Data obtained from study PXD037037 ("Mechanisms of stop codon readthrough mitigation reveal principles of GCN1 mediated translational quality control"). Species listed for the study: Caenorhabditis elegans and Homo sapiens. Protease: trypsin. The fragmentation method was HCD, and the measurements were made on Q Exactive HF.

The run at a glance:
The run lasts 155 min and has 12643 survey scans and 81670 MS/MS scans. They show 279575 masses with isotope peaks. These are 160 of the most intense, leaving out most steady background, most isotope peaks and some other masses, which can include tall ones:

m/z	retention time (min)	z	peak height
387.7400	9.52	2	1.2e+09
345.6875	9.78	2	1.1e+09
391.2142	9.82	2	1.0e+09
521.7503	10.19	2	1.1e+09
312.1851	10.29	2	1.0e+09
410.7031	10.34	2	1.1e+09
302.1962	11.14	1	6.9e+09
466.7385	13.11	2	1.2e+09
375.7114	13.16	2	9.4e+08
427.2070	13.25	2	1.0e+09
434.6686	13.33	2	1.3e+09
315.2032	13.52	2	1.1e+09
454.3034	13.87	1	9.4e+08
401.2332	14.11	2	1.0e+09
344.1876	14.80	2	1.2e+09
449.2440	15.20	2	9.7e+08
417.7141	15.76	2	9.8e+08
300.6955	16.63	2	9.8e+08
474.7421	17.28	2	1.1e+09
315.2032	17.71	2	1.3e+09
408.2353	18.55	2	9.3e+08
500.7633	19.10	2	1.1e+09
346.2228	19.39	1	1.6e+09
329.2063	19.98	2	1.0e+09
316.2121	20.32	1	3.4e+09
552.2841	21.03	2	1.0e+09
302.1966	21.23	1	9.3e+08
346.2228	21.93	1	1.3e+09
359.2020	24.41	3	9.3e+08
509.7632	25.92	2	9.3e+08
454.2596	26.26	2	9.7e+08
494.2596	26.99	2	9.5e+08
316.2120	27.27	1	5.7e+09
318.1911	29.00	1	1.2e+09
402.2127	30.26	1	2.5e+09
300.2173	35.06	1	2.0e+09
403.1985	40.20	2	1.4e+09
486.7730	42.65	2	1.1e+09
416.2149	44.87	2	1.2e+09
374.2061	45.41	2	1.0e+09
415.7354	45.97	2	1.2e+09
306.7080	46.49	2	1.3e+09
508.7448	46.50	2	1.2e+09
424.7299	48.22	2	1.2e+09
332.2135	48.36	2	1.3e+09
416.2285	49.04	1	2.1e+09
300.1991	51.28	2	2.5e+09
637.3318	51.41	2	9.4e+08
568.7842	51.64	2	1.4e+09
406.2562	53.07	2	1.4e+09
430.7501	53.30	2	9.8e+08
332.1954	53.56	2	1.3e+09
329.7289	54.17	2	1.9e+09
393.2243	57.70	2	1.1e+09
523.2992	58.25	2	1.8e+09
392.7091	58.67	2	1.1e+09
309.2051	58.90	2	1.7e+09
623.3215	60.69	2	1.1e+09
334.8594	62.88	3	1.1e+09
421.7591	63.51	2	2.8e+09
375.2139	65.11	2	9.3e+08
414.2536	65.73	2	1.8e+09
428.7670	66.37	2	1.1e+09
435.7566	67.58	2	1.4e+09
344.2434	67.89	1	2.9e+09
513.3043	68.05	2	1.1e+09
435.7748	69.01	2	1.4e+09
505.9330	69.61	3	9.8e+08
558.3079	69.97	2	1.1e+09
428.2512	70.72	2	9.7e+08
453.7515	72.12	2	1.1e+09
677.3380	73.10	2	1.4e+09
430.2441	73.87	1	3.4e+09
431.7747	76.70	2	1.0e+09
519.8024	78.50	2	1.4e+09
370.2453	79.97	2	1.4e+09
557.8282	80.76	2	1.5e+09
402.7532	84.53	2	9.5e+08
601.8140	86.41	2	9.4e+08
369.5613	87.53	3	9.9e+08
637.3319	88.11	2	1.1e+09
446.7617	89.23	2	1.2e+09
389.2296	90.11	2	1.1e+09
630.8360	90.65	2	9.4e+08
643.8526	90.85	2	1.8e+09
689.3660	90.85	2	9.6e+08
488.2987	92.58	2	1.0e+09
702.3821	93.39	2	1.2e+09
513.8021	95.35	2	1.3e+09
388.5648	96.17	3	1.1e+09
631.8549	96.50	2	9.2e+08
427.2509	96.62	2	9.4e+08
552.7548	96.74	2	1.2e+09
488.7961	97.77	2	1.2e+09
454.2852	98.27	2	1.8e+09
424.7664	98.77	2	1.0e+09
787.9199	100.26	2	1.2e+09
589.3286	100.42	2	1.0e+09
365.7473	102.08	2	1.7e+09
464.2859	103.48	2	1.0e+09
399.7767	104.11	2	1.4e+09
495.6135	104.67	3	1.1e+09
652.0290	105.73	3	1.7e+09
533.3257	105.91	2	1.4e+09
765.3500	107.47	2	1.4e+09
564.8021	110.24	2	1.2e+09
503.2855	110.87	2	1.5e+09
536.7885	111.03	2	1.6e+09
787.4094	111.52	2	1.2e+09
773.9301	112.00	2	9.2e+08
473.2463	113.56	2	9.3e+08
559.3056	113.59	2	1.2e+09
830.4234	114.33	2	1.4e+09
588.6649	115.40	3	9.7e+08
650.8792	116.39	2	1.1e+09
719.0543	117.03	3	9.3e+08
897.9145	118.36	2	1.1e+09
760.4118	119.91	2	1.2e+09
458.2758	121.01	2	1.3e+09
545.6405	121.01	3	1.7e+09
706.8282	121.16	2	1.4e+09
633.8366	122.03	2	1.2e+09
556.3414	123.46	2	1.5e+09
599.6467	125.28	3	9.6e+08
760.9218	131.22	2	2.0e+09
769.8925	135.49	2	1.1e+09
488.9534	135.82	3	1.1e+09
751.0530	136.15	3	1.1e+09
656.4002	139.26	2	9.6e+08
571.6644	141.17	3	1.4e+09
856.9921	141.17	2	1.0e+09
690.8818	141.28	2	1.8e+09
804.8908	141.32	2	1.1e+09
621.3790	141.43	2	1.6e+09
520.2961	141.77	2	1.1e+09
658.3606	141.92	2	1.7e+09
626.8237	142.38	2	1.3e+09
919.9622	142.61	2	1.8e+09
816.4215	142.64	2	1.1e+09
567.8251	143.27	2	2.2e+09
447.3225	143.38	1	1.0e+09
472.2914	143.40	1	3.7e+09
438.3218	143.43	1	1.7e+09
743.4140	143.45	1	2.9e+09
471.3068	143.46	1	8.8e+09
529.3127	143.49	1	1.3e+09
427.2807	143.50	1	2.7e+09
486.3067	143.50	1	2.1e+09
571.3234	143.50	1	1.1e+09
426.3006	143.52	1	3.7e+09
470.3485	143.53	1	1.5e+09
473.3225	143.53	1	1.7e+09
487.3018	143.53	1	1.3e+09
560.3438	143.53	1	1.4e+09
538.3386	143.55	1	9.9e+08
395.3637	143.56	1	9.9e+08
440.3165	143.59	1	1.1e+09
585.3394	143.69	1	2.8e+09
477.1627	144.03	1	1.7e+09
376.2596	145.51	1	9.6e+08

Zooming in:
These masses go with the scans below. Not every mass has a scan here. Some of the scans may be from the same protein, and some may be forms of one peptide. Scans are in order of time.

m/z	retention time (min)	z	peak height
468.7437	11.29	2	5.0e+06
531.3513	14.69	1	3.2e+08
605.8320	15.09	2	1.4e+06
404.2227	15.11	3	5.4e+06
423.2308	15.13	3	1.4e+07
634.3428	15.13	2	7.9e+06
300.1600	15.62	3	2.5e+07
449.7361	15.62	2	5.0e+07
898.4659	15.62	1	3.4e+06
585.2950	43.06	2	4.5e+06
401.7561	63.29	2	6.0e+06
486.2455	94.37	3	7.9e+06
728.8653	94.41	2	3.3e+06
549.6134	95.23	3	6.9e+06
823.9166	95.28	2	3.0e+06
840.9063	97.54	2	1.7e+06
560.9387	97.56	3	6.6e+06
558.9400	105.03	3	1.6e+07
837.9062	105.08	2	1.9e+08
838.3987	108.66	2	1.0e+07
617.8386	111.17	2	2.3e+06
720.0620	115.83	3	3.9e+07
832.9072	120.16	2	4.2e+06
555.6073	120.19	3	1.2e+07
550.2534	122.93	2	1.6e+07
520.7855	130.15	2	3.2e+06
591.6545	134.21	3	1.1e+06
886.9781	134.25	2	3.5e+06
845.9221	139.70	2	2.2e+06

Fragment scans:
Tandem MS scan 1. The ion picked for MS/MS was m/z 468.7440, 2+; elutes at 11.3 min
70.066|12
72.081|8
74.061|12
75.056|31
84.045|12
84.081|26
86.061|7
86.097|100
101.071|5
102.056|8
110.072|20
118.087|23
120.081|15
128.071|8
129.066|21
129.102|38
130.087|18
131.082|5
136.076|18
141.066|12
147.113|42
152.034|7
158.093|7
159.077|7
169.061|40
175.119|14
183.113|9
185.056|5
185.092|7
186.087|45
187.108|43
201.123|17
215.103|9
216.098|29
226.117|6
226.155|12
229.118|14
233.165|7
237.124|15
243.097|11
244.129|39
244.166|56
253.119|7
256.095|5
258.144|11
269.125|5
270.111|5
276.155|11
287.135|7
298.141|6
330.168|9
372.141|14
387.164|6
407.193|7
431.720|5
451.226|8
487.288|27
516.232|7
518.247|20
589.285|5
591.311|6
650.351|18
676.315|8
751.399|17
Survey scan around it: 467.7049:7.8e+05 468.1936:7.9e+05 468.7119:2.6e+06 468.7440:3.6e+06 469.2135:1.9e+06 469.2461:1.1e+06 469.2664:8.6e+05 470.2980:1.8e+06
Best candidate: GQTYGK(+58.01)PK
Posterior probability: 75%
Competing matches: another sequence or form 25%
From: Large ribosomal subunit protein eL15 (rpl-15, P91374), if the peptide is right
Fragment assignments: [(147.113, "y1"), (244.166, "y2"), (487.288, "y4"), (650.351, "y5"), (751.399, "y6"), (186.087, "b2"), (287.135, "b3"), (129.102, "y1-H2O"), (130.087, "y1-NH3"), (226.155, "y2-H2O"), (431.720, "y7-NH3(2+)"), (169.061, "b2-NH3"), (269.125, "b3-H2O"), (270.111, "b3-NH3"), (158.093, "a2"), (407.193, "int YGK(+58.01)"), (70.066, "Imm-P"), (74.061, "Imm-T"), (84.045, "Imm-Q-NH3"), (84.081, "Imm-K-NH3"), (101.071, "Imm-Q"), (136.076, "Imm-Y")]

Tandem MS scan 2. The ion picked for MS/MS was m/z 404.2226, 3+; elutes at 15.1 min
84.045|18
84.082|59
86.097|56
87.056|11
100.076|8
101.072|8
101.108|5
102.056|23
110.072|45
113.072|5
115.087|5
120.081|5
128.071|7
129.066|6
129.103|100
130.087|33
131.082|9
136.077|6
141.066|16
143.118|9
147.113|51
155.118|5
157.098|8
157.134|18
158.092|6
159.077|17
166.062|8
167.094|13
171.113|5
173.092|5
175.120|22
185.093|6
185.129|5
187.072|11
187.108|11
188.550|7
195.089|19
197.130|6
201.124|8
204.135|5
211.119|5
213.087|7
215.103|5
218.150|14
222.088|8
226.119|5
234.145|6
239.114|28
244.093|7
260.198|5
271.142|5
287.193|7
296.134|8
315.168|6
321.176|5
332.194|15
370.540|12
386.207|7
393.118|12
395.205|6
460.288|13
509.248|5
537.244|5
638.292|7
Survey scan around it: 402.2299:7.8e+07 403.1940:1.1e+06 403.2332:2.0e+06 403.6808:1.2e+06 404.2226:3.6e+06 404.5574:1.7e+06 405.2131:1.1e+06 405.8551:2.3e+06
Best candidate: THGVNELKNAK
Posterior probability: 99%
Competing matches: none
From: Large ribosomal subunit protein eL15 (rpl-15, P91374)
Fragment assignments: [(147.113, "y1"), (218.150, "y2"), (332.194, "y3"), (460.288, "y4"), (287.193, "y5(2+)"), (370.540, "y10(3+)"), (239.114, "b2"), (296.134, "b3"), (395.205, "b4"), (509.248, "b5"), (638.292, "b6"), (129.103, "y1-H2O"), (130.087, "y1-NH3"), (201.124, "y2-NH3"), (315.168, "y3-NH3"), (211.119, "a2"), (271.142, "int GVN"), (84.045, "Imm-E-H2O"), (84.082, "Imm-K-NH3"), (86.097, "Imm-L/I"), (87.056, "Imm-N"), (101.108, "Imm-K"), (102.056, "Imm-E"), (110.072, "Imm-H")]

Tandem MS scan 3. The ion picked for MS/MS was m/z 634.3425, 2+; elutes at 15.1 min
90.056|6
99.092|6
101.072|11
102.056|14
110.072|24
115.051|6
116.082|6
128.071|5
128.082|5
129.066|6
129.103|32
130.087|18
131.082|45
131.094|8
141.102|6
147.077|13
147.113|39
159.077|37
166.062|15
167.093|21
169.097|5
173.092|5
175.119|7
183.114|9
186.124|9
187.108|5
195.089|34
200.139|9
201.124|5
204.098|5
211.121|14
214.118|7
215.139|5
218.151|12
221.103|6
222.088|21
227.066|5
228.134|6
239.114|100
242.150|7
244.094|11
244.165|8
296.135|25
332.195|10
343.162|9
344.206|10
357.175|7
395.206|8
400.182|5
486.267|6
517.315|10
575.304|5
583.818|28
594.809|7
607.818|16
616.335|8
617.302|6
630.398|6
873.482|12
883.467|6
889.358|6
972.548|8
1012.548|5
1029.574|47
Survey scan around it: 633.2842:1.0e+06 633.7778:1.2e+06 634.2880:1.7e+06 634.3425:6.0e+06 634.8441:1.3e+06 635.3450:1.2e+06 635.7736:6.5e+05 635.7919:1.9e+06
Against scan 2, the neutral mass is about 57.02 Da heavier. Shared peaks include scan 2's b2, b3, b4, y1, y2 and y3. Moved by the same mass: that scan's y4 to 517.315.
Best candidate: THGVNELK(+57.02)NAK
Posterior probability: 90%
Competing matches: none
From: Large ribosomal subunit protein eL15 (rpl-15, P91374)
Fragment assignments: [(147.113, "y1"), (218.151, "y2"), (332.195, "y3"), (517.315, "y4"), (630.398, "y5"), (873.482, "y7"), (972.548, "y8"), (1029.574, "y9"), (583.818, "y10(2+)"), (239.114, "b2"), (296.135, "b3"), (395.206, "b4"), (129.103, "y1-H2O"), (130.087, "y1-NH3"), (200.139, "y2-H2O"), (201.124, "y2-NH3"), (1012.548, "y9-NH3"), (575.304, "y10-NH3(2+)"), (221.103, "b2-H2O"), (211.121, "a2"), (167.093, "int HG-CO"), (186.124, "int VN-CO"), (195.089, "int HG"), (214.118, "int VN"), (244.094, "int NE"), (343.162, "int VNE"), (400.182, "int GVNE"), (102.056, "Imm-E"), (110.072, "Imm-H")]

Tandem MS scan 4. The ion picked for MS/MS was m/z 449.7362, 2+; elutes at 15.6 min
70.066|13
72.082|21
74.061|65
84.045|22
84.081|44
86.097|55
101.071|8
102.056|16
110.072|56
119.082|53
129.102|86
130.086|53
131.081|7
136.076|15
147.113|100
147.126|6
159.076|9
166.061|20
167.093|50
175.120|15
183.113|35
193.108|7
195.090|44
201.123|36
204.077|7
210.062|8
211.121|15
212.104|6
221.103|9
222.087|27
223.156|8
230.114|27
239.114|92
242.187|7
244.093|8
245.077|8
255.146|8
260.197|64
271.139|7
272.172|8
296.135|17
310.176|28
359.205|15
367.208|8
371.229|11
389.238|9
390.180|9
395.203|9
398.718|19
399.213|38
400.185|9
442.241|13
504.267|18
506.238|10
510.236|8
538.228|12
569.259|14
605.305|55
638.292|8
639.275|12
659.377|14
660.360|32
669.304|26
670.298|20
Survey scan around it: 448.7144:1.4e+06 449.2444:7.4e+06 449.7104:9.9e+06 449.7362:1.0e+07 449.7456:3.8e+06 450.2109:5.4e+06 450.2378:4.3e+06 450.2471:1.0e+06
Against scan 2, the neutral mass is about 312.19 Da lighter. The peaks in common include scan 2's b2, b3, b4 and y1.
Best candidate: THGVN(+0.98)ELK
Posterior probability: 99%
Competing matches: none
From: Large ribosomal subunit protein eL15 (rpl-15, P91374)
Fragment assignments: [(147.113, "y1"), (260.197, "y2"), (389.238, "y3"), (504.267, "y4"), (660.360, "y6"), (399.213, "y7(2+)"), (239.114, "b2"), (296.135, "b3"), (395.203, "b4"), (510.236, "b5"), (639.275, "b6"), (129.102, "y1-H2O"), (130.086, "y1-NH3"), (242.187, "y2-H2O"), (371.229, "y3-H2O"), (221.103, "b2-H2O"), (74.061, "a1"), (211.121, "a2"), (367.208, "a4"), (245.077, "int N(+0.98)E"), (72.082, "Imm-V"), (84.045, "Imm-E-H2O"), (84.081, "Imm-K-NH3"), (86.097, "Imm-L/I"), (102.056, "Imm-E"), (110.072, "Imm-H")]

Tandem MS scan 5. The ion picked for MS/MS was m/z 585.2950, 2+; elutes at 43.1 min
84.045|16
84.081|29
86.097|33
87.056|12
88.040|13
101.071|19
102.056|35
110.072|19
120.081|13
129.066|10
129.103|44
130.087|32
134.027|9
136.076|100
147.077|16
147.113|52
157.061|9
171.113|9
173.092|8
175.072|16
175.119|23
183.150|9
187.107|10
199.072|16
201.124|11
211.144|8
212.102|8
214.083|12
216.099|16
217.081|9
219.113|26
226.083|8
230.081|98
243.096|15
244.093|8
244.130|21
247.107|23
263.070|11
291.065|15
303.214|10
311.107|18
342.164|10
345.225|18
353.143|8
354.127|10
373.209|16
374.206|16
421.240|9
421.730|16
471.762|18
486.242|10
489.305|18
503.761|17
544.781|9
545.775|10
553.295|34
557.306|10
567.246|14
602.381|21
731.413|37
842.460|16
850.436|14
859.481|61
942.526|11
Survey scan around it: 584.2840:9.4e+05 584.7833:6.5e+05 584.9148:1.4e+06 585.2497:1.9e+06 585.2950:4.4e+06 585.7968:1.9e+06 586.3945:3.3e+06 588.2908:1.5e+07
Best candidate: YM(+15.99)QEIWRK
Posterior probability: 99%
Competing matches: none
From: Large ribosomal subunit protein eL15 (rpl-15, P91374)
Fragment assignments: [(147.113, "y1"), (303.214, "y2"), (602.381, "y4"), (731.413, "y5"), (859.481, "y6"), (503.761, "y7(2+)"), (311.107, "b2"), (129.103, "y1-H2O"), (130.087, "y1-NH3"), (842.460, "y6-NH3"), (421.240, "y6-H2O(2+)"), (421.730, "y6-NH3(2+)"), (471.762, "y7-CH4SO(2+)"), (247.107, "b2-CH4SO"), (553.295, "precursor-CH4SO(2+)"), (84.045, "Imm-E-H2O"), (84.081, "Imm-K-NH3"), (86.097, "Imm-L/I"), (101.071, "Imm-Q"), (102.056, "Imm-E"), (136.076, "Imm-Y")]

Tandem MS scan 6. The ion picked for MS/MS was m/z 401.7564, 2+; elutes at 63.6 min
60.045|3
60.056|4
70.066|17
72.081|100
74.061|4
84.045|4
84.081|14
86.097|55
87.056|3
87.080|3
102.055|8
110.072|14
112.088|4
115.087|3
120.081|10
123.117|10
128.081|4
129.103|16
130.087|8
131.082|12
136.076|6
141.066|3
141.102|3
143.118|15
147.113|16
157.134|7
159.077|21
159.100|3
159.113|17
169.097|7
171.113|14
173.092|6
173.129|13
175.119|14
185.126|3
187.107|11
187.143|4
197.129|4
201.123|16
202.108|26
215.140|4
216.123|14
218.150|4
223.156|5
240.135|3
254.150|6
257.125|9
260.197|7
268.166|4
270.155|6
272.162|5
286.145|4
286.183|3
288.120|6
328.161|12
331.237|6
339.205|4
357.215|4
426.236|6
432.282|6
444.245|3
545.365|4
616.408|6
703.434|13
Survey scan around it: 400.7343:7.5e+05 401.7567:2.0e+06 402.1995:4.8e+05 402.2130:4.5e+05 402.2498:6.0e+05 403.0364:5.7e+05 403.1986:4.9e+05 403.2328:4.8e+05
Best candidate: VSALTALK
Posterior probability: 99%
Competing matches: none
From: Probable 26S proteasome regulatory subunit rpn-6.1 (rpn-6.1, Q20938)
Fragment assignments: [(147.113, "y1"), (260.197, "y2"), (331.237, "y3"), (432.282, "y4"), (545.365, "y5"), (616.408, "y6"), (703.434, "y7"), (187.107, "b2"), (129.103, "y1-H2O"), (130.087, "y1-NH3"), (169.097, "b2-H2O"), (240.135, "b3-H2O"), (159.113, "a2"), (254.150, "int SAL-H2O"), (272.162, "int SAL"), (357.215, "int ALTA"), (60.045, "Imm-S"), (72.081, "Imm-V"), (74.061, "Imm-T"), (84.081, "Imm-K-NH3"), (86.097, "Imm-L/I")]

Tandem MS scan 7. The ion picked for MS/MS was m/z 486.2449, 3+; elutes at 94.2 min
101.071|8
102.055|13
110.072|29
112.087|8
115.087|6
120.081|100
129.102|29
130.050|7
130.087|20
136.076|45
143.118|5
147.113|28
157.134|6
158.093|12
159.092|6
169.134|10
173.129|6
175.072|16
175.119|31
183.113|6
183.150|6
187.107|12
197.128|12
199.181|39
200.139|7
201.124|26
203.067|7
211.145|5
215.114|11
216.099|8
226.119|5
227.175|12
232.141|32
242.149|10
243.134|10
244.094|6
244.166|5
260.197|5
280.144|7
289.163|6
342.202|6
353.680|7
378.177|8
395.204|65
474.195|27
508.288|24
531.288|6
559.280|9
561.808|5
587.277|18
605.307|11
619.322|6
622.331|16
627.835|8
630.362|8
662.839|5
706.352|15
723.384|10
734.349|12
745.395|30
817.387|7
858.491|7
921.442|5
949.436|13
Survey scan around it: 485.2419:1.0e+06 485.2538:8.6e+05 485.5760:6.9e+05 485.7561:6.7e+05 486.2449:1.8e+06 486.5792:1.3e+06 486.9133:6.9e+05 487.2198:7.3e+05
Best candidate: DSDRIFTNLYGR
Posterior probability: 99%
Competing matches: none
From: NADH dehydrogenase [ubiquinone] flavoprotein 1, mitochondrial (nuo-1, Q17880)
Fragment assignments: [(175.119, "y1"), (232.141, "y2"), (395.204, "y3"), (508.288, "y4"), (622.331, "y5"), (723.384, "y6"), (627.835, "y10(2+)"), (203.067, "b2"), (474.195, "b4"), (587.277, "b5"), (734.349, "b6"), (949.436, "b8"), (158.093, "y1-NH3"), (215.114, "y2-NH3"), (378.177, "y3-NH3"), (605.307, "y5-NH3"), (706.352, "y6-NH3"), (353.680, "y6-NH3(2+)"), (561.808, "y9-NH3(2+)"), (619.322, "y10-NH3(2+)"), (662.839, "y11-NH3(2+)"), (817.387, "b7-H2O"), (175.072, "a2"), (559.280, "a5"), (921.442, "a8"), (216.099, "int TN"), (112.087, "Imm-R-NH3"), (120.081, "Imm-F"), (136.076, "Imm-Y")]

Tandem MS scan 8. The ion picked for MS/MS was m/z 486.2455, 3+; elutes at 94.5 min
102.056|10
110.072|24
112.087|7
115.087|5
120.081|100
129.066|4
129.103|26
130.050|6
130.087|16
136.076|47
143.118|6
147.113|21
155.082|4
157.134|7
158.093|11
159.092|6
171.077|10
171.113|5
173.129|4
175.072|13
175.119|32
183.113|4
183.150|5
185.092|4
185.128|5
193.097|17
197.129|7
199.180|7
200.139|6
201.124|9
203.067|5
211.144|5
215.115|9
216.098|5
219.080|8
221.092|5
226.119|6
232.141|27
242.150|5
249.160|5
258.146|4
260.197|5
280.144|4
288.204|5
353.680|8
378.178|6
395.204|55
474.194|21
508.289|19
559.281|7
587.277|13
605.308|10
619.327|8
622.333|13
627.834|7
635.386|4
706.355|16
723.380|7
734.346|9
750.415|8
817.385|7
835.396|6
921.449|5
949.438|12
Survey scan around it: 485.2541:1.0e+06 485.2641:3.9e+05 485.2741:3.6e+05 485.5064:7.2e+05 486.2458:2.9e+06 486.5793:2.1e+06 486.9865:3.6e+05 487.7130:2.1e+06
Same precursor as scan 7 and at about the same time. Shared peaks include scan 7's b8, y1, y2, y3, y4, y5, y6 and y10(2+).
Best candidate: DSDRIFTNLYGR
Posterior probability: 99%
Competing matches: none
From: NADH dehydrogenase [ubiquinone] flavoprotein 1, mitochondrial (nuo-1, Q17880)
Fragment assignments: [(175.119, "y1"), (232.141, "y2"), (395.204, "y3"), (508.289, "y4"), (622.333, "y5"), (723.380, "y6"), (627.834, "y10(2+)"), (203.067, "b2"), (474.194, "b4"), (587.277, "b5"), (734.346, "b6"), (835.396, "b7"), (949.438, "b8"), (158.093, "y1-NH3"), (215.115, "y2-NH3"), (378.178, "y3-NH3"), (605.308, "y5-NH3"), (706.355, "y6-NH3"), (353.680, "y6-NH3(2+)"), (619.327, "y10-NH3(2+)"), (817.385, "b7-H2O"), (175.072, "a2"), (559.281, "a5"), (921.449, "a8"), (193.097, "int YG-CO"), (216.098, "int TN"), (221.092, "int YG"), (112.087, "Imm-R-NH3"), (120.081, "Imm-F"), (136.076, "Imm-Y")]

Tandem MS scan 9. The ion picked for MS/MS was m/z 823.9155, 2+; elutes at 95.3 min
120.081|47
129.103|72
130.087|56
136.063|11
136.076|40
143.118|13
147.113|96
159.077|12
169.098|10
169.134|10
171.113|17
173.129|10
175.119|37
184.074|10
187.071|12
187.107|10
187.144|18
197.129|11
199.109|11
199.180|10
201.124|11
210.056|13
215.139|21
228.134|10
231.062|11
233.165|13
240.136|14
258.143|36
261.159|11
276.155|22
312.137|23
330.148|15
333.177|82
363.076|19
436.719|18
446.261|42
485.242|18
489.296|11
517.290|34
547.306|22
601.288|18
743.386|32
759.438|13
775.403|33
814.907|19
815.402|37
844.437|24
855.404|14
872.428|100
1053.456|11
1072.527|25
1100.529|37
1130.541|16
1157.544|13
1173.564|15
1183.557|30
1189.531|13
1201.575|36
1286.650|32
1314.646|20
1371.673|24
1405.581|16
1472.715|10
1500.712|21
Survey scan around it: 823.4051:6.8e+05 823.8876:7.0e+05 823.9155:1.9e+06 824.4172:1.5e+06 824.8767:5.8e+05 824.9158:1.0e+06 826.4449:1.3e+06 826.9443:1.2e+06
Best candidate: RVNFPEEPMTLGEK
Posterior probability: 99%
Competing matches: none
From: LDL receptor repeat-containing protein egg-1 (egg-1, Q09967)
Fragment assignments: [(147.113, "y1"), (276.155, "y2"), (333.177, "y3"), (446.261, "y4"), (547.306, "y5"), (775.403, "y7"), (1130.541, "y10"), (517.290, "b4"), (743.386, "b6"), (872.428, "b7"), (436.719, "b7(2+)"), (485.242, "b8(2+)"), (1100.529, "b9"), (1201.575, "b10"), (601.288, "b10(2+)"), (1314.646, "b11"), (1371.673, "b12"), (1500.712, "b13"), (129.103, "y1-H2O"), (130.087, "y1-NH3"), (258.143, "y2-H2O"), (1472.715, "y13-H2O"), (855.404, "b7-NH3"), (1183.557, "b10-H2O"), (489.296, "a4"), (844.437, "a7"), (1072.527, "a9"), (1286.650, "a11"), (814.907, "precursor-H2O(2+)"), (815.402, "precursor-NH3(2+)"), (143.118, "int LG-CO"), (159.077, "int GE-CO"), (171.113, "int LG"), (187.071, "int GE"), (187.144, "int TL-CO"), (197.129, "int TL-H2O"), (215.139, "int TL"), (312.137, "int PMT-H2O"), (330.148, "int PMT"), (120.081, "Imm-F")]

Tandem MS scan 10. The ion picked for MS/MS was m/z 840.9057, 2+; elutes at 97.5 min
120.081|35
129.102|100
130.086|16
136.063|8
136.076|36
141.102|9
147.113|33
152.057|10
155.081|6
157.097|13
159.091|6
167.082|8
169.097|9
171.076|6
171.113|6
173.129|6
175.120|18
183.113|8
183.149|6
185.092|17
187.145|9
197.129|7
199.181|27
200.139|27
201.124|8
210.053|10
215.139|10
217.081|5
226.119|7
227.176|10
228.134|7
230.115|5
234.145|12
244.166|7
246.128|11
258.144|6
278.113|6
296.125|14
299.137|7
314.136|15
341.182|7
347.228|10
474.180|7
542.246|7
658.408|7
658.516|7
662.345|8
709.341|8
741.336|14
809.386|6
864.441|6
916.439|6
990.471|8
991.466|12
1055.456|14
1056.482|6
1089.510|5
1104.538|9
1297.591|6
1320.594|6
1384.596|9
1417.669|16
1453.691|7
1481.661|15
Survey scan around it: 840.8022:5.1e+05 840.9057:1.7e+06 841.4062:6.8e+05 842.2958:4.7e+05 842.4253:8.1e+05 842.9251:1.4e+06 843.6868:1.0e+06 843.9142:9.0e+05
Best candidate: AKPSEIDMM(+15.99)WELSK
Posterior probability: 90%
Competing matches: AKPSEIDM(+15.99)MWELSK 10%
From: NADH dehydrogenase [ubiquinone] flavoprotein 1, mitochondrial (nuo-1, Q17880)
Fragment assignments (top candidate): [(147.113, "y1"), (234.145, "y2"), (347.228, "y3"), (662.345, "y5"), (809.386, "y6"), (1055.456, "y8"), (1297.591, "y10"), (1384.596, "y11"), (1481.661, "y12"), (741.336, "y12(2+)"), (200.139, "b2"), (129.102, "y1-H2O"), (130.086, "y1-NH3"), (1104.538, "y9-CH4SO"), (1417.669, "y12-CH4SO"), (709.341, "y12-CH4SO(2+)"), (183.113, "b2-NH3"), (296.125, "int PSE-H2O"), (314.136, "int PSE"), (542.246, "int PSEID"), (159.091, "Imm-W")]

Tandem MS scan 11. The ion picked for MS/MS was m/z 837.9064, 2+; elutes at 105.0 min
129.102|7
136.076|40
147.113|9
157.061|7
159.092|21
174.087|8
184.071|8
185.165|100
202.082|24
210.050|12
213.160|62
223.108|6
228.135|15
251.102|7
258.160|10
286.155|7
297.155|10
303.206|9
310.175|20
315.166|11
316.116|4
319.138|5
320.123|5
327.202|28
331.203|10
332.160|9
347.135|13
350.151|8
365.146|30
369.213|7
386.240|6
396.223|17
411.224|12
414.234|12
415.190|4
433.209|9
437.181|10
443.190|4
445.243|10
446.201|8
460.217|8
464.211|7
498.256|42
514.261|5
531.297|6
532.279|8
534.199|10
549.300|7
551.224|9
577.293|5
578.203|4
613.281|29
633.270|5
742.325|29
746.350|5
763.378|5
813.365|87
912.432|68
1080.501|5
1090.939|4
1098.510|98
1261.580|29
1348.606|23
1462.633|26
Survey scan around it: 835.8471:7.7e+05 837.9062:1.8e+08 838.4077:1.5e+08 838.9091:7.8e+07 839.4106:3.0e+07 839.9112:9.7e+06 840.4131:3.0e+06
Best candidate: VLNSYWVAEDSTYK
Posterior probability: 99%
Competing matches: none
From: Large ribosomal subunit protein eL15 (rpl-15, P91374)
Fragment assignments: [(147.113, "y1"), (310.175, "y2"), (411.224, "y3"), (498.256, "y4"), (613.281, "y5"), (742.325, "y6"), (813.365, "y7"), (912.432, "y8"), (1098.510, "y9"), (1261.580, "y10"), (1348.606, "y11"), (213.160, "b2"), (327.202, "b3"), (414.234, "b4"), (577.293, "b5"), (763.378, "b6"), (129.102, "y1-H2O"), (1080.501, "y9-H2O"), (396.223, "b4-H2O"), (746.350, "b6-NH3"), (185.165, "a2"), (386.240, "a4"), (549.300, "a5"), (174.087, "int NS-CO"), (184.071, "int NS-H2O"), (202.082, "int NS"), (223.108, "int SY-CO"), (228.135, "int LN"), (251.102, "int SY"), (258.160, "int WV-CO"), (286.155, "int WV"), (297.155, "int LNS-H2O"), (315.166, "int LNS"), (316.116, "int AED"), (347.135, "int NSY-H2O"), (350.151, "int YW"), (365.146, "int NSY"), (437.181, "int SYW"), (551.224, "int NSYW"), (136.076, "Imm-Y"), (159.092, "Imm-W")]

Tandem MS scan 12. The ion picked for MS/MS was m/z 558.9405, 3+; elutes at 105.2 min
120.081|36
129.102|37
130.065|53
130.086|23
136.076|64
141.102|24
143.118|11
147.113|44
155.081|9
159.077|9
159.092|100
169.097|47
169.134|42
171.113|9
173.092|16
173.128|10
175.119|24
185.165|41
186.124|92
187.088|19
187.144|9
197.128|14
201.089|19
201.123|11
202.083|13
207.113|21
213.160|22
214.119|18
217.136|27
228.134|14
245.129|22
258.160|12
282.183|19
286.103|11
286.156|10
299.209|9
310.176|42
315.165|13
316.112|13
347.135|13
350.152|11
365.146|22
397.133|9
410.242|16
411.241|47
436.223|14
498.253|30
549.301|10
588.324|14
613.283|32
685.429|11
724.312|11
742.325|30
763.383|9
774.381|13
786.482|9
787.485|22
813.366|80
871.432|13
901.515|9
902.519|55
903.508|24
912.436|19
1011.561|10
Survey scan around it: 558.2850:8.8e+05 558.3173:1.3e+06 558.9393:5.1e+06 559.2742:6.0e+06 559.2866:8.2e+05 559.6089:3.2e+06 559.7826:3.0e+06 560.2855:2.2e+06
The same neutral mass as scan 11, at another charge and at about the same time. Recurring here: that scan's b6, y1, y2, y4, y5, y6, y7 and y8.
Best candidate: VLNSYWVAEDSTYK
Posterior probability: 99%
Competing matches: none
From: Large ribosomal subunit protein eL15 (rpl-15, P91374)
Fragment assignments: [(147.113, "y1"), (310.176, "y2"), (498.253, "y4"), (613.283, "y5"), (742.325, "y6"), (813.366, "y7"), (912.436, "y8"), (213.160, "b2"), (763.383, "b6"), (129.102, "y1-H2O"), (130.086, "y1-NH3"), (724.312, "y6-H2O"), (185.165, "a2"), (299.209, "a3"), (315.165, "int LNS"), (316.112, "int AED"), (347.135, "int NSY-H2O"), (365.146, "int NSY"), (136.076, "Imm-Y"), (159.092, "Imm-W")]

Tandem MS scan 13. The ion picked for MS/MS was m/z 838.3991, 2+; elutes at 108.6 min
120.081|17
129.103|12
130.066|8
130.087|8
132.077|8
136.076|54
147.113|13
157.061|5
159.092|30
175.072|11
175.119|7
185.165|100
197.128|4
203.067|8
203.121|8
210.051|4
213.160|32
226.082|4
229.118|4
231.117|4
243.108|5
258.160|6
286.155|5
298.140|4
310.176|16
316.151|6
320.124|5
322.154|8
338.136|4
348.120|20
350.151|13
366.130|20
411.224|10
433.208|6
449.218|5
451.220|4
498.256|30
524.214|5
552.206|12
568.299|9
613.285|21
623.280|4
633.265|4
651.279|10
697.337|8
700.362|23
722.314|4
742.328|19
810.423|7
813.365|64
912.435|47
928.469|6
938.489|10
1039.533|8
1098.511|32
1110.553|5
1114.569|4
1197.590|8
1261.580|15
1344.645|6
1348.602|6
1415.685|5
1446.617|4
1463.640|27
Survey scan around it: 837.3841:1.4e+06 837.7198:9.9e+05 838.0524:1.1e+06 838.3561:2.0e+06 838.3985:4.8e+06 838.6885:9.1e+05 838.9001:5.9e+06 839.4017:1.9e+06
Compared with scan 12, this peptide measures about 0.98 Da heavier. Shared peaks include that scan's b2, y1, y2, y4, y5, y6, y7 and y8.
Best candidate: VLN(+0.98)SYWVAEDSTYK
Posterior probability: 99%
Competing matches: none
From: Large ribosomal subunit protein eL15 (rpl-15, P91374)
Fragment assignments: [(147.113, "y1"), (310.176, "y2"), (411.224, "y3"), (498.256, "y4"), (613.285, "y5"), (742.328, "y6"), (813.365, "y7"), (912.435, "y8"), (1098.511, "y9"), (1261.580, "y10"), (1348.602, "y11"), (1463.640, "y12"), (213.160, "b2"), (129.103, "y1-H2O"), (130.087, "y1-NH3"), (1446.617, "y12-NH3"), (185.165, "a2"), (175.072, "int N(+0.98)S-CO"), (203.067, "int N(+0.98)S"), (229.118, "int LN(+0.98)"), (258.160, "int WV-CO"), (286.155, "int WV"), (298.140, "int LN(+0.98)S-H2O"), (316.151, "int LN(+0.98)S"), (322.154, "int YW-CO"), (348.120, "int N(+0.98)SY-H2O"), (350.151, "int YW"), (366.130, "int N(+0.98)SY"), (449.218, "int YWV"), (552.206, "int N(+0.98)SYW"), (136.076, "Imm-Y"), (159.092, "Imm-W")]

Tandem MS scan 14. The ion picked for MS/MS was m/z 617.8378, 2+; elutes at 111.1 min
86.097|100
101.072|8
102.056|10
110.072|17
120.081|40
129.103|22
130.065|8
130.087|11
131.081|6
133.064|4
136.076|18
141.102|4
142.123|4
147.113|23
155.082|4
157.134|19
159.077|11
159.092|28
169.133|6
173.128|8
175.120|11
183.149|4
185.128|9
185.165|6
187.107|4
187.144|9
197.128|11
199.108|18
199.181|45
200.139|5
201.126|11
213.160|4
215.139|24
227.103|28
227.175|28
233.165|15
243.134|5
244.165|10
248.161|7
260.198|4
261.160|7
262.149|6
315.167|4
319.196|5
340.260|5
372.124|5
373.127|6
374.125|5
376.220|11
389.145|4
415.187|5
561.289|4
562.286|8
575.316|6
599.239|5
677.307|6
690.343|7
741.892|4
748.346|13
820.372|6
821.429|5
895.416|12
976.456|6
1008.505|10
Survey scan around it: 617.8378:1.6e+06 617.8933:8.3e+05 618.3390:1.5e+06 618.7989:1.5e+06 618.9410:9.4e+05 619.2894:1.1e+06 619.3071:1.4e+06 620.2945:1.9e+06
Best candidate: LILFADADGATK
Posterior probability: 99%
Competing matches: none
From: dolichyl-phosphate beta-glucosyltransferase (algn-5, Q8WSL9)
Fragment assignments: [(147.113, "y1"), (248.161, "y2"), (319.196, "y3"), (376.220, "y4"), (562.286, "y6"), (677.307, "y7"), (748.346, "y8"), (895.416, "y9"), (1008.505, "y10"), (561.289, "y11(2+)"), (227.175, "b2"), (340.260, "b3"), (129.103, "y1-H2O"), (130.087, "y1-NH3"), (199.181, "a2"), (233.165, "int LF-CO"), (261.160, "int LF"), (86.097, "Imm-L/I"), (120.081, "Imm-F")]

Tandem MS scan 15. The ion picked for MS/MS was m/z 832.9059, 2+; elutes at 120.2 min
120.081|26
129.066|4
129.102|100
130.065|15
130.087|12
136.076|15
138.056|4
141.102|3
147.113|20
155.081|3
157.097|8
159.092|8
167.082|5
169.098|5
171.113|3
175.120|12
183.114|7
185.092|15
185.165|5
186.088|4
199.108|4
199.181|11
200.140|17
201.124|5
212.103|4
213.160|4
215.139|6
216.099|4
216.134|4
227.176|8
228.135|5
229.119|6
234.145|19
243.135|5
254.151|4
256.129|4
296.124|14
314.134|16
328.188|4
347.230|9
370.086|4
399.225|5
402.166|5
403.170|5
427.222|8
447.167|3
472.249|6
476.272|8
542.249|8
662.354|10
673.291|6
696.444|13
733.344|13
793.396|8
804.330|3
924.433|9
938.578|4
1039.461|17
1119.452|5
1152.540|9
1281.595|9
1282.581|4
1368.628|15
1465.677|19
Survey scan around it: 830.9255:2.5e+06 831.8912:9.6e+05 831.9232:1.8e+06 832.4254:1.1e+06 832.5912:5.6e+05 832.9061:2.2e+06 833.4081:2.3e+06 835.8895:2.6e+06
Relative to scan 10, this peptide measures about 16.00 Da lighter. The peaks in common include scan 10's b2, y1, y2, y3 and y5. Moved by the same mass, divided by the ion's charge: that scan's y6 to 793.396, y8 to 1039.461, y10 to 1281.595, y12 to 1465.677, y12(2+) to 733.344.
Best candidate: AKPSEIDMMWELSK
Posterior probability: 99%
Competing matches: none
From: NADH dehydrogenase [ubiquinone] flavoprotein 1, mitochondrial (nuo-1, Q17880)
Fragment assignments: [(147.113, "y1"), (234.145, "y2"), (347.230, "y3"), (476.272, "y4"), (662.354, "y5"), (793.396, "y6"), (924.433, "y7"), (1039.461, "y8"), (1152.540, "y9"), (1281.595, "y10"), (1368.628, "y11"), (1465.677, "y12"), (733.344, "y12(2+)"), (200.140, "b2"), (129.102, "y1-H2O"), (130.087, "y1-NH3"), (216.134, "y2-H2O"), (183.114, "b2-NH3"), (296.124, "int PSE-H2O"), (314.134, "int PSE"), (427.222, "int PSEI"), (447.167, "int MWE"), (542.249, "int PSEID"), (673.291, "int PSEIDM"), (159.092, "Imm-W")]

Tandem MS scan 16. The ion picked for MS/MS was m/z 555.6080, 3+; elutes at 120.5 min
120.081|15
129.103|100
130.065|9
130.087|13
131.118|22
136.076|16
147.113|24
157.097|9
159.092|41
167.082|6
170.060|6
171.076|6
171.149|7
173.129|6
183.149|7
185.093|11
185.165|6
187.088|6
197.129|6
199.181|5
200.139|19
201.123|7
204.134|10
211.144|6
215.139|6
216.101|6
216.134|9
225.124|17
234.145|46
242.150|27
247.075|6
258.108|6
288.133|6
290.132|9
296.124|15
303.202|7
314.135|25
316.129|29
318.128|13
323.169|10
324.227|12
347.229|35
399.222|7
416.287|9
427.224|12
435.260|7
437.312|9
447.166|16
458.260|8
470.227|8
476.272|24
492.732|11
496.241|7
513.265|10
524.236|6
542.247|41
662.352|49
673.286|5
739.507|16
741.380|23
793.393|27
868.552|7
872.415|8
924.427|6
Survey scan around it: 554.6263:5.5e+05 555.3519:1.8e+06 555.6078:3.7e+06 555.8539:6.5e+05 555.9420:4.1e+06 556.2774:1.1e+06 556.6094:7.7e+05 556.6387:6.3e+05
Same neutral mass as scan 15, at another charge and at about the same time. Recurring here: scan 15's b2, y1, y2, y3, y4, y5, y6 and y7.
Best candidate: AKPSEIDMMWELSK
Posterior probability: 99%
Competing matches: none
From: NADH dehydrogenase [ubiquinone] flavoprotein 1, mitochondrial (nuo-1, Q17880)
Fragment assignments: [(147.113, "y1"), (234.145, "y2"), (347.229, "y3"), (476.272, "y4"), (662.352, "y5"), (793.393, "y6"), (924.427, "y7"), (200.139, "b2"), (513.265, "b5"), (741.380, "b7"), (872.415, "b8"), (129.103, "y1-H2O"), (130.087, "y1-NH3"), (216.134, "y2-H2O"), (458.260, "y4-H2O"), (323.169, "y5-NH3(2+)"), (496.241, "b5-NH3"), (296.124, "int PSE-H2O"), (314.135, "int PSE"), (447.166, "int MWE"), (542.247, "int PSEID"), (673.286, "int PSEIDM"), (159.092, "Imm-W")]
Likely co-fragmented peptide: LQEPLLLVGK/2 at m/z 555.35, with y2 204.134, b2 242.150, y3 303.202, y4 416.287, y7 739.507, y8 868.552

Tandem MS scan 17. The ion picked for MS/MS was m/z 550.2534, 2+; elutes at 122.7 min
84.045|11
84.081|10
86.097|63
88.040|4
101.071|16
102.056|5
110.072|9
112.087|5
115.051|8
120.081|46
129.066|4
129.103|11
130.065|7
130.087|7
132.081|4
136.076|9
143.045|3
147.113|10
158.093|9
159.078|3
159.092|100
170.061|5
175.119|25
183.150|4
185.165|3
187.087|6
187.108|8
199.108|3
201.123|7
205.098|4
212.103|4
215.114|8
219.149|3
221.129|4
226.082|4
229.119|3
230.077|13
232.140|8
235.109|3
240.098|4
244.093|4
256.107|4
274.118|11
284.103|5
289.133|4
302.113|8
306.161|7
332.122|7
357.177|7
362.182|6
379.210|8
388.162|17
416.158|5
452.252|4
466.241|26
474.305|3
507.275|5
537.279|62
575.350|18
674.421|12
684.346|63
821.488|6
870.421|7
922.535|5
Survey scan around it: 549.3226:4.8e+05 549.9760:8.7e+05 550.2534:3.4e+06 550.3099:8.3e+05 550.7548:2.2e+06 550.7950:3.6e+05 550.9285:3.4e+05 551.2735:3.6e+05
Best candidate: GGDWFASFGR
Posterior probability: 99%
Competing matches: none
From: NADH dehydrogenase [ubiquinone] flavoprotein 1, mitochondrial (nuo-1, Q17880)
Fragment assignments: [(175.119, "y1"), (232.140, "y2"), (379.210, "y3"), (466.241, "y4"), (537.279, "y5"), (684.346, "y6"), (870.421, "y7"), (115.051, "b2"), (230.077, "b3"), (416.158, "b4"), (158.093, "y1-NH3"), (215.114, "y2-NH3"), (362.182, "y3-NH3"), (388.162, "a4"), (159.078, "int AS"), (205.098, "int FG"), (235.109, "int SF"), (274.118, "int DW-CO"), (302.113, "int DW"), (88.040, "Imm-D"), (112.087, "Imm-R-NH3"), (120.081, "Imm-F"), (159.092, "Imm-W")]

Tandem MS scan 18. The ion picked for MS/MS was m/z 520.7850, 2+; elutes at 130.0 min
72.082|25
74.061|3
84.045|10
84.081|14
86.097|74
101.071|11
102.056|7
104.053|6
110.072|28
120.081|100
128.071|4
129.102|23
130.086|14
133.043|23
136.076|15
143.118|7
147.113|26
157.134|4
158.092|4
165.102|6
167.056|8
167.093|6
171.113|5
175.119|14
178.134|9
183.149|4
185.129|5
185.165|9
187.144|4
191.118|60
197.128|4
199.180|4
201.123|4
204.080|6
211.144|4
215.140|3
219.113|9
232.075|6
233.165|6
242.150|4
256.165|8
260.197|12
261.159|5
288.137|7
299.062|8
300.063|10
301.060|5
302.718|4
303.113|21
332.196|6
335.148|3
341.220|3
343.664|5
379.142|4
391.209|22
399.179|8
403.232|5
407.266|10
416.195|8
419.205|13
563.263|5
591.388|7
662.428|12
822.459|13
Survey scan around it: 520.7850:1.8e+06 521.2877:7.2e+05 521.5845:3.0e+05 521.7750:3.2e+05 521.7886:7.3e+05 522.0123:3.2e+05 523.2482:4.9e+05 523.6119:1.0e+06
Best candidate: AFC(+57.02)AALFLK
Posterior probability: 99%
Competing matches: none
From: LDL receptor repeat-containing protein egg-1 (egg-1, Q09967)
Fragment assignments: [(147.113, "y1"), (260.197, "y2"), (407.266, "y3"), (591.388, "y5"), (662.428, "y6"), (822.459, "y7"), (219.113, "b2"), (379.142, "b3"), (129.102, "y1-H2O"), (130.086, "y1-NH3"), (191.118, "a2"), (157.134, "int AL-CO"), (185.129, "int AL"), (204.080, "int C(+57.02)A-CO"), (232.075, "int C(+57.02)A"), (233.165, "int LF-CO"), (256.165, "int AAL"), (261.159, "int LF"), (303.113, "int C(+57.02)AA"), (332.196, "int ALF"), (403.232, "int AALF"), (416.195, "int C(+57.02)AAL"), (84.081, "Imm-K-NH3"), (86.097, "Imm-L/I"), (120.081, "Imm-F"), (133.043, "Imm-C(cam)")]

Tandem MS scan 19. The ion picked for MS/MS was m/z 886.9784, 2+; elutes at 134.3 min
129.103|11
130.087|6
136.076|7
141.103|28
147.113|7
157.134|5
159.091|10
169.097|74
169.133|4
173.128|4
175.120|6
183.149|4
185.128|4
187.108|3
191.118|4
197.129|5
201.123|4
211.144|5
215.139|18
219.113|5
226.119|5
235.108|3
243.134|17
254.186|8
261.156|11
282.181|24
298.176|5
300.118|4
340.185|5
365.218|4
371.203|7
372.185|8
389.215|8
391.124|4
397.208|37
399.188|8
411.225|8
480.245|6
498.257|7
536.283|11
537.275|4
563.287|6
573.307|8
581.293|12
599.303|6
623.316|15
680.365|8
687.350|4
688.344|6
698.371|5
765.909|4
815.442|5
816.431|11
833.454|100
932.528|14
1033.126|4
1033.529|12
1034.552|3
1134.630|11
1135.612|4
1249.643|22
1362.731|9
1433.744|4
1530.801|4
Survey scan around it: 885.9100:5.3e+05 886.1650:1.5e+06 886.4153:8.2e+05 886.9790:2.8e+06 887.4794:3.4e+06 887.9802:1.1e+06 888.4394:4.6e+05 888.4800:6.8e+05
Best candidate: LEPAIDTTVPLSFQNK
Posterior probability: 99%
Competing matches: none
From: Integrin alpha pat-2 (pat-2, P34446)
Fragment assignments: [(147.113, "y1"), (261.156, "y2"), (389.215, "y3"), (536.283, "y4"), (623.316, "y5"), (833.454, "y7"), (932.528, "y8"), (1249.643, "y11"), (1362.731, "y12"), (765.909, "y14(2+)"), (243.134, "b2"), (340.185, "b3"), (411.225, "b4"), (129.103, "y1-H2O"), (130.087, "y1-NH3"), (371.203, "y3-H2O"), (372.185, "y3-NH3"), (815.442, "y7-H2O"), (816.431, "y7-NH3"), (215.139, "a2"), (141.103, "int PA-CO"), (157.134, "int AI-CO"), (169.097, "int PA"), (169.133, "int VP-CO"), (173.128, "int TV-CO"), (183.149, "int PL-CO"), (185.128, "int AI"), (197.129, "int VP"), (201.123, "int TV"), (211.144, "int PL"), (235.108, "int SF"), (282.181, "int PAI"), (298.176, "int TVP"), (397.208, "int PAID"), (498.257, "int PAIDT"), (573.307, "int PLSFQ"), (599.303, "int PAIDTT"), (687.350, "int PLSFQN")]

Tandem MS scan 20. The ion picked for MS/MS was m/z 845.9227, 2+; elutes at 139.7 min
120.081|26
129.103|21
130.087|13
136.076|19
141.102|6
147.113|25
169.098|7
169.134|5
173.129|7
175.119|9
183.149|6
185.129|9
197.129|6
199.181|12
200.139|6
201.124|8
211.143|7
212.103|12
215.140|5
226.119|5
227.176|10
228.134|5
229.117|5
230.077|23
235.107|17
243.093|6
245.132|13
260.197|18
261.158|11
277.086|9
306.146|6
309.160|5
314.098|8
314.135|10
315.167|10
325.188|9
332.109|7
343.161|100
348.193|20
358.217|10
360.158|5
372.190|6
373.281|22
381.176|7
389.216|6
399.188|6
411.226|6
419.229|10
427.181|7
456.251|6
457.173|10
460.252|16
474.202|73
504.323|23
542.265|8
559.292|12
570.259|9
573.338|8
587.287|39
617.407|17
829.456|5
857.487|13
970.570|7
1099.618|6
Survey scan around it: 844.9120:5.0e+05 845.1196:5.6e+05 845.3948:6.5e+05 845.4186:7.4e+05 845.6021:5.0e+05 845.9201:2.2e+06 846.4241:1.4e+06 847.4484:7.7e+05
Best candidate: EDSIM(+15.99)ELGNILAQNK
Posterior probability: 99%
Competing matches: none
From: Probable 26S proteasome regulatory subunit rpn-6.1 (rpn-6.1, Q20938)
Fragment assignments: [(147.113, "y1"), (261.158, "y2"), (389.216, "y3"), (460.252, "y4"), (573.338, "y5"), (857.487, "y8"), (970.570, "y9"), (1099.618, "y10"), (332.109, "b3"), (129.103, "y1-H2O"), (130.087, "y1-NH3"), (372.190, "y3-NH3"), (314.098, "b3-H2O"), (427.181, "b4-H2O")]

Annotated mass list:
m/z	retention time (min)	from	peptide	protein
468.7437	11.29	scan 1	GQTYGK(+58.01)PK (uncertain)	rpl-15, if the peptide is right
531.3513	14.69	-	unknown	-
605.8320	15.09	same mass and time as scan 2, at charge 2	THGVNELKNAK	rpl-15
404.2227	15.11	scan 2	THGVNELKNAK	rpl-15
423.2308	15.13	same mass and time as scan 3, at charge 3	THGVNELK(+57.02)NAK	rpl-15
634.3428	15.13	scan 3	THGVNELK(+57.02)NAK	rpl-15
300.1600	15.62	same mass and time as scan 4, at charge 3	THGVN(+0.98)ELK	rpl-15
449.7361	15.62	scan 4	THGVN(+0.98)ELK	rpl-15
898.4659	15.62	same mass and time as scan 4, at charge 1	THGVN(+0.98)ELK	rpl-15
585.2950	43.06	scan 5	YM(+15.99)QEIWRK	rpl-15
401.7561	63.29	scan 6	VSALTALK	rpn-6.1
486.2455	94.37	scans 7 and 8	DSDRIFTNLYGR	nuo-1
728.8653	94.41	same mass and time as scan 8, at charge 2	DSDRIFTNLYGR	nuo-1
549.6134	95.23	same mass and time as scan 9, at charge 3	RVNFPEEPMTLGEK	egg-1
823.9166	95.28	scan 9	RVNFPEEPMTLGEK	egg-1
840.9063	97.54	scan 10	AKPSEIDMM(+15.99)WELSK (site uncertain)	nuo-1
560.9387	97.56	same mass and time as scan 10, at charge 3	AKPSEIDMM(+15.99)WELSK (site uncertain)	nuo-1
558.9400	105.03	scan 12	VLNSYWVAEDSTYK	rpl-15
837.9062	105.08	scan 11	VLNSYWVAEDSTYK	rpl-15
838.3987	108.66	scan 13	VLN(+0.98)SYWVAEDSTYK	rpl-15
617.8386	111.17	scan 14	LILFADADGATK	algn-5
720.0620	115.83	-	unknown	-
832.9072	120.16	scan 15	AKPSEIDMMWELSK	nuo-1
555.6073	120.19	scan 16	AKPSEIDMMWELSK	nuo-1
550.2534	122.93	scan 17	GGDWFASFGR	nuo-1
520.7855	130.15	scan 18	AFC(+57.02)AALFLK	egg-1
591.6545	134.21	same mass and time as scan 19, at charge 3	LEPAIDTTVPLSFQNK	pat-2
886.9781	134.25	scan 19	LEPAIDTTVPLSFQNK	pat-2
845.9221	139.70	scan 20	EDSIM(+15.99)ELGNILAQNK	rpn-6.1

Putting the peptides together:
- Scans 2, 3, 4, 5, 11, 12 and 13: 4 peptides of Large ribosomal subunit protein eL15 (rpl-15, P91374). These scans cover residues 6-13, 86-96 and 115-128 of its 204 residues. Scan 1 may belong here too.
- Scans 6 and 20: 2 peptides of Probable 26S proteasome regulatory subunit rpn-6.1 (rpn-6.1, Q20938). These scans cover residues 61-75 and 261-268 of its 438 residues.
- Scans 7, 8, 10, 15, 16 and 17: 3 peptides of NADH dehydrogenase [ubiquinone] flavoprotein 1, mitochondrial (nuo-1, Q17880). These scans cover residues 48-59, 269-278 and 415-428 of its 479 residues.
- Scans 9 and 18: 2 peptides of LDL receptor repeat-containing protein egg-1 (egg-1, Q09967). These scans cover residues 10-23 and 536-544 of its 551 residues.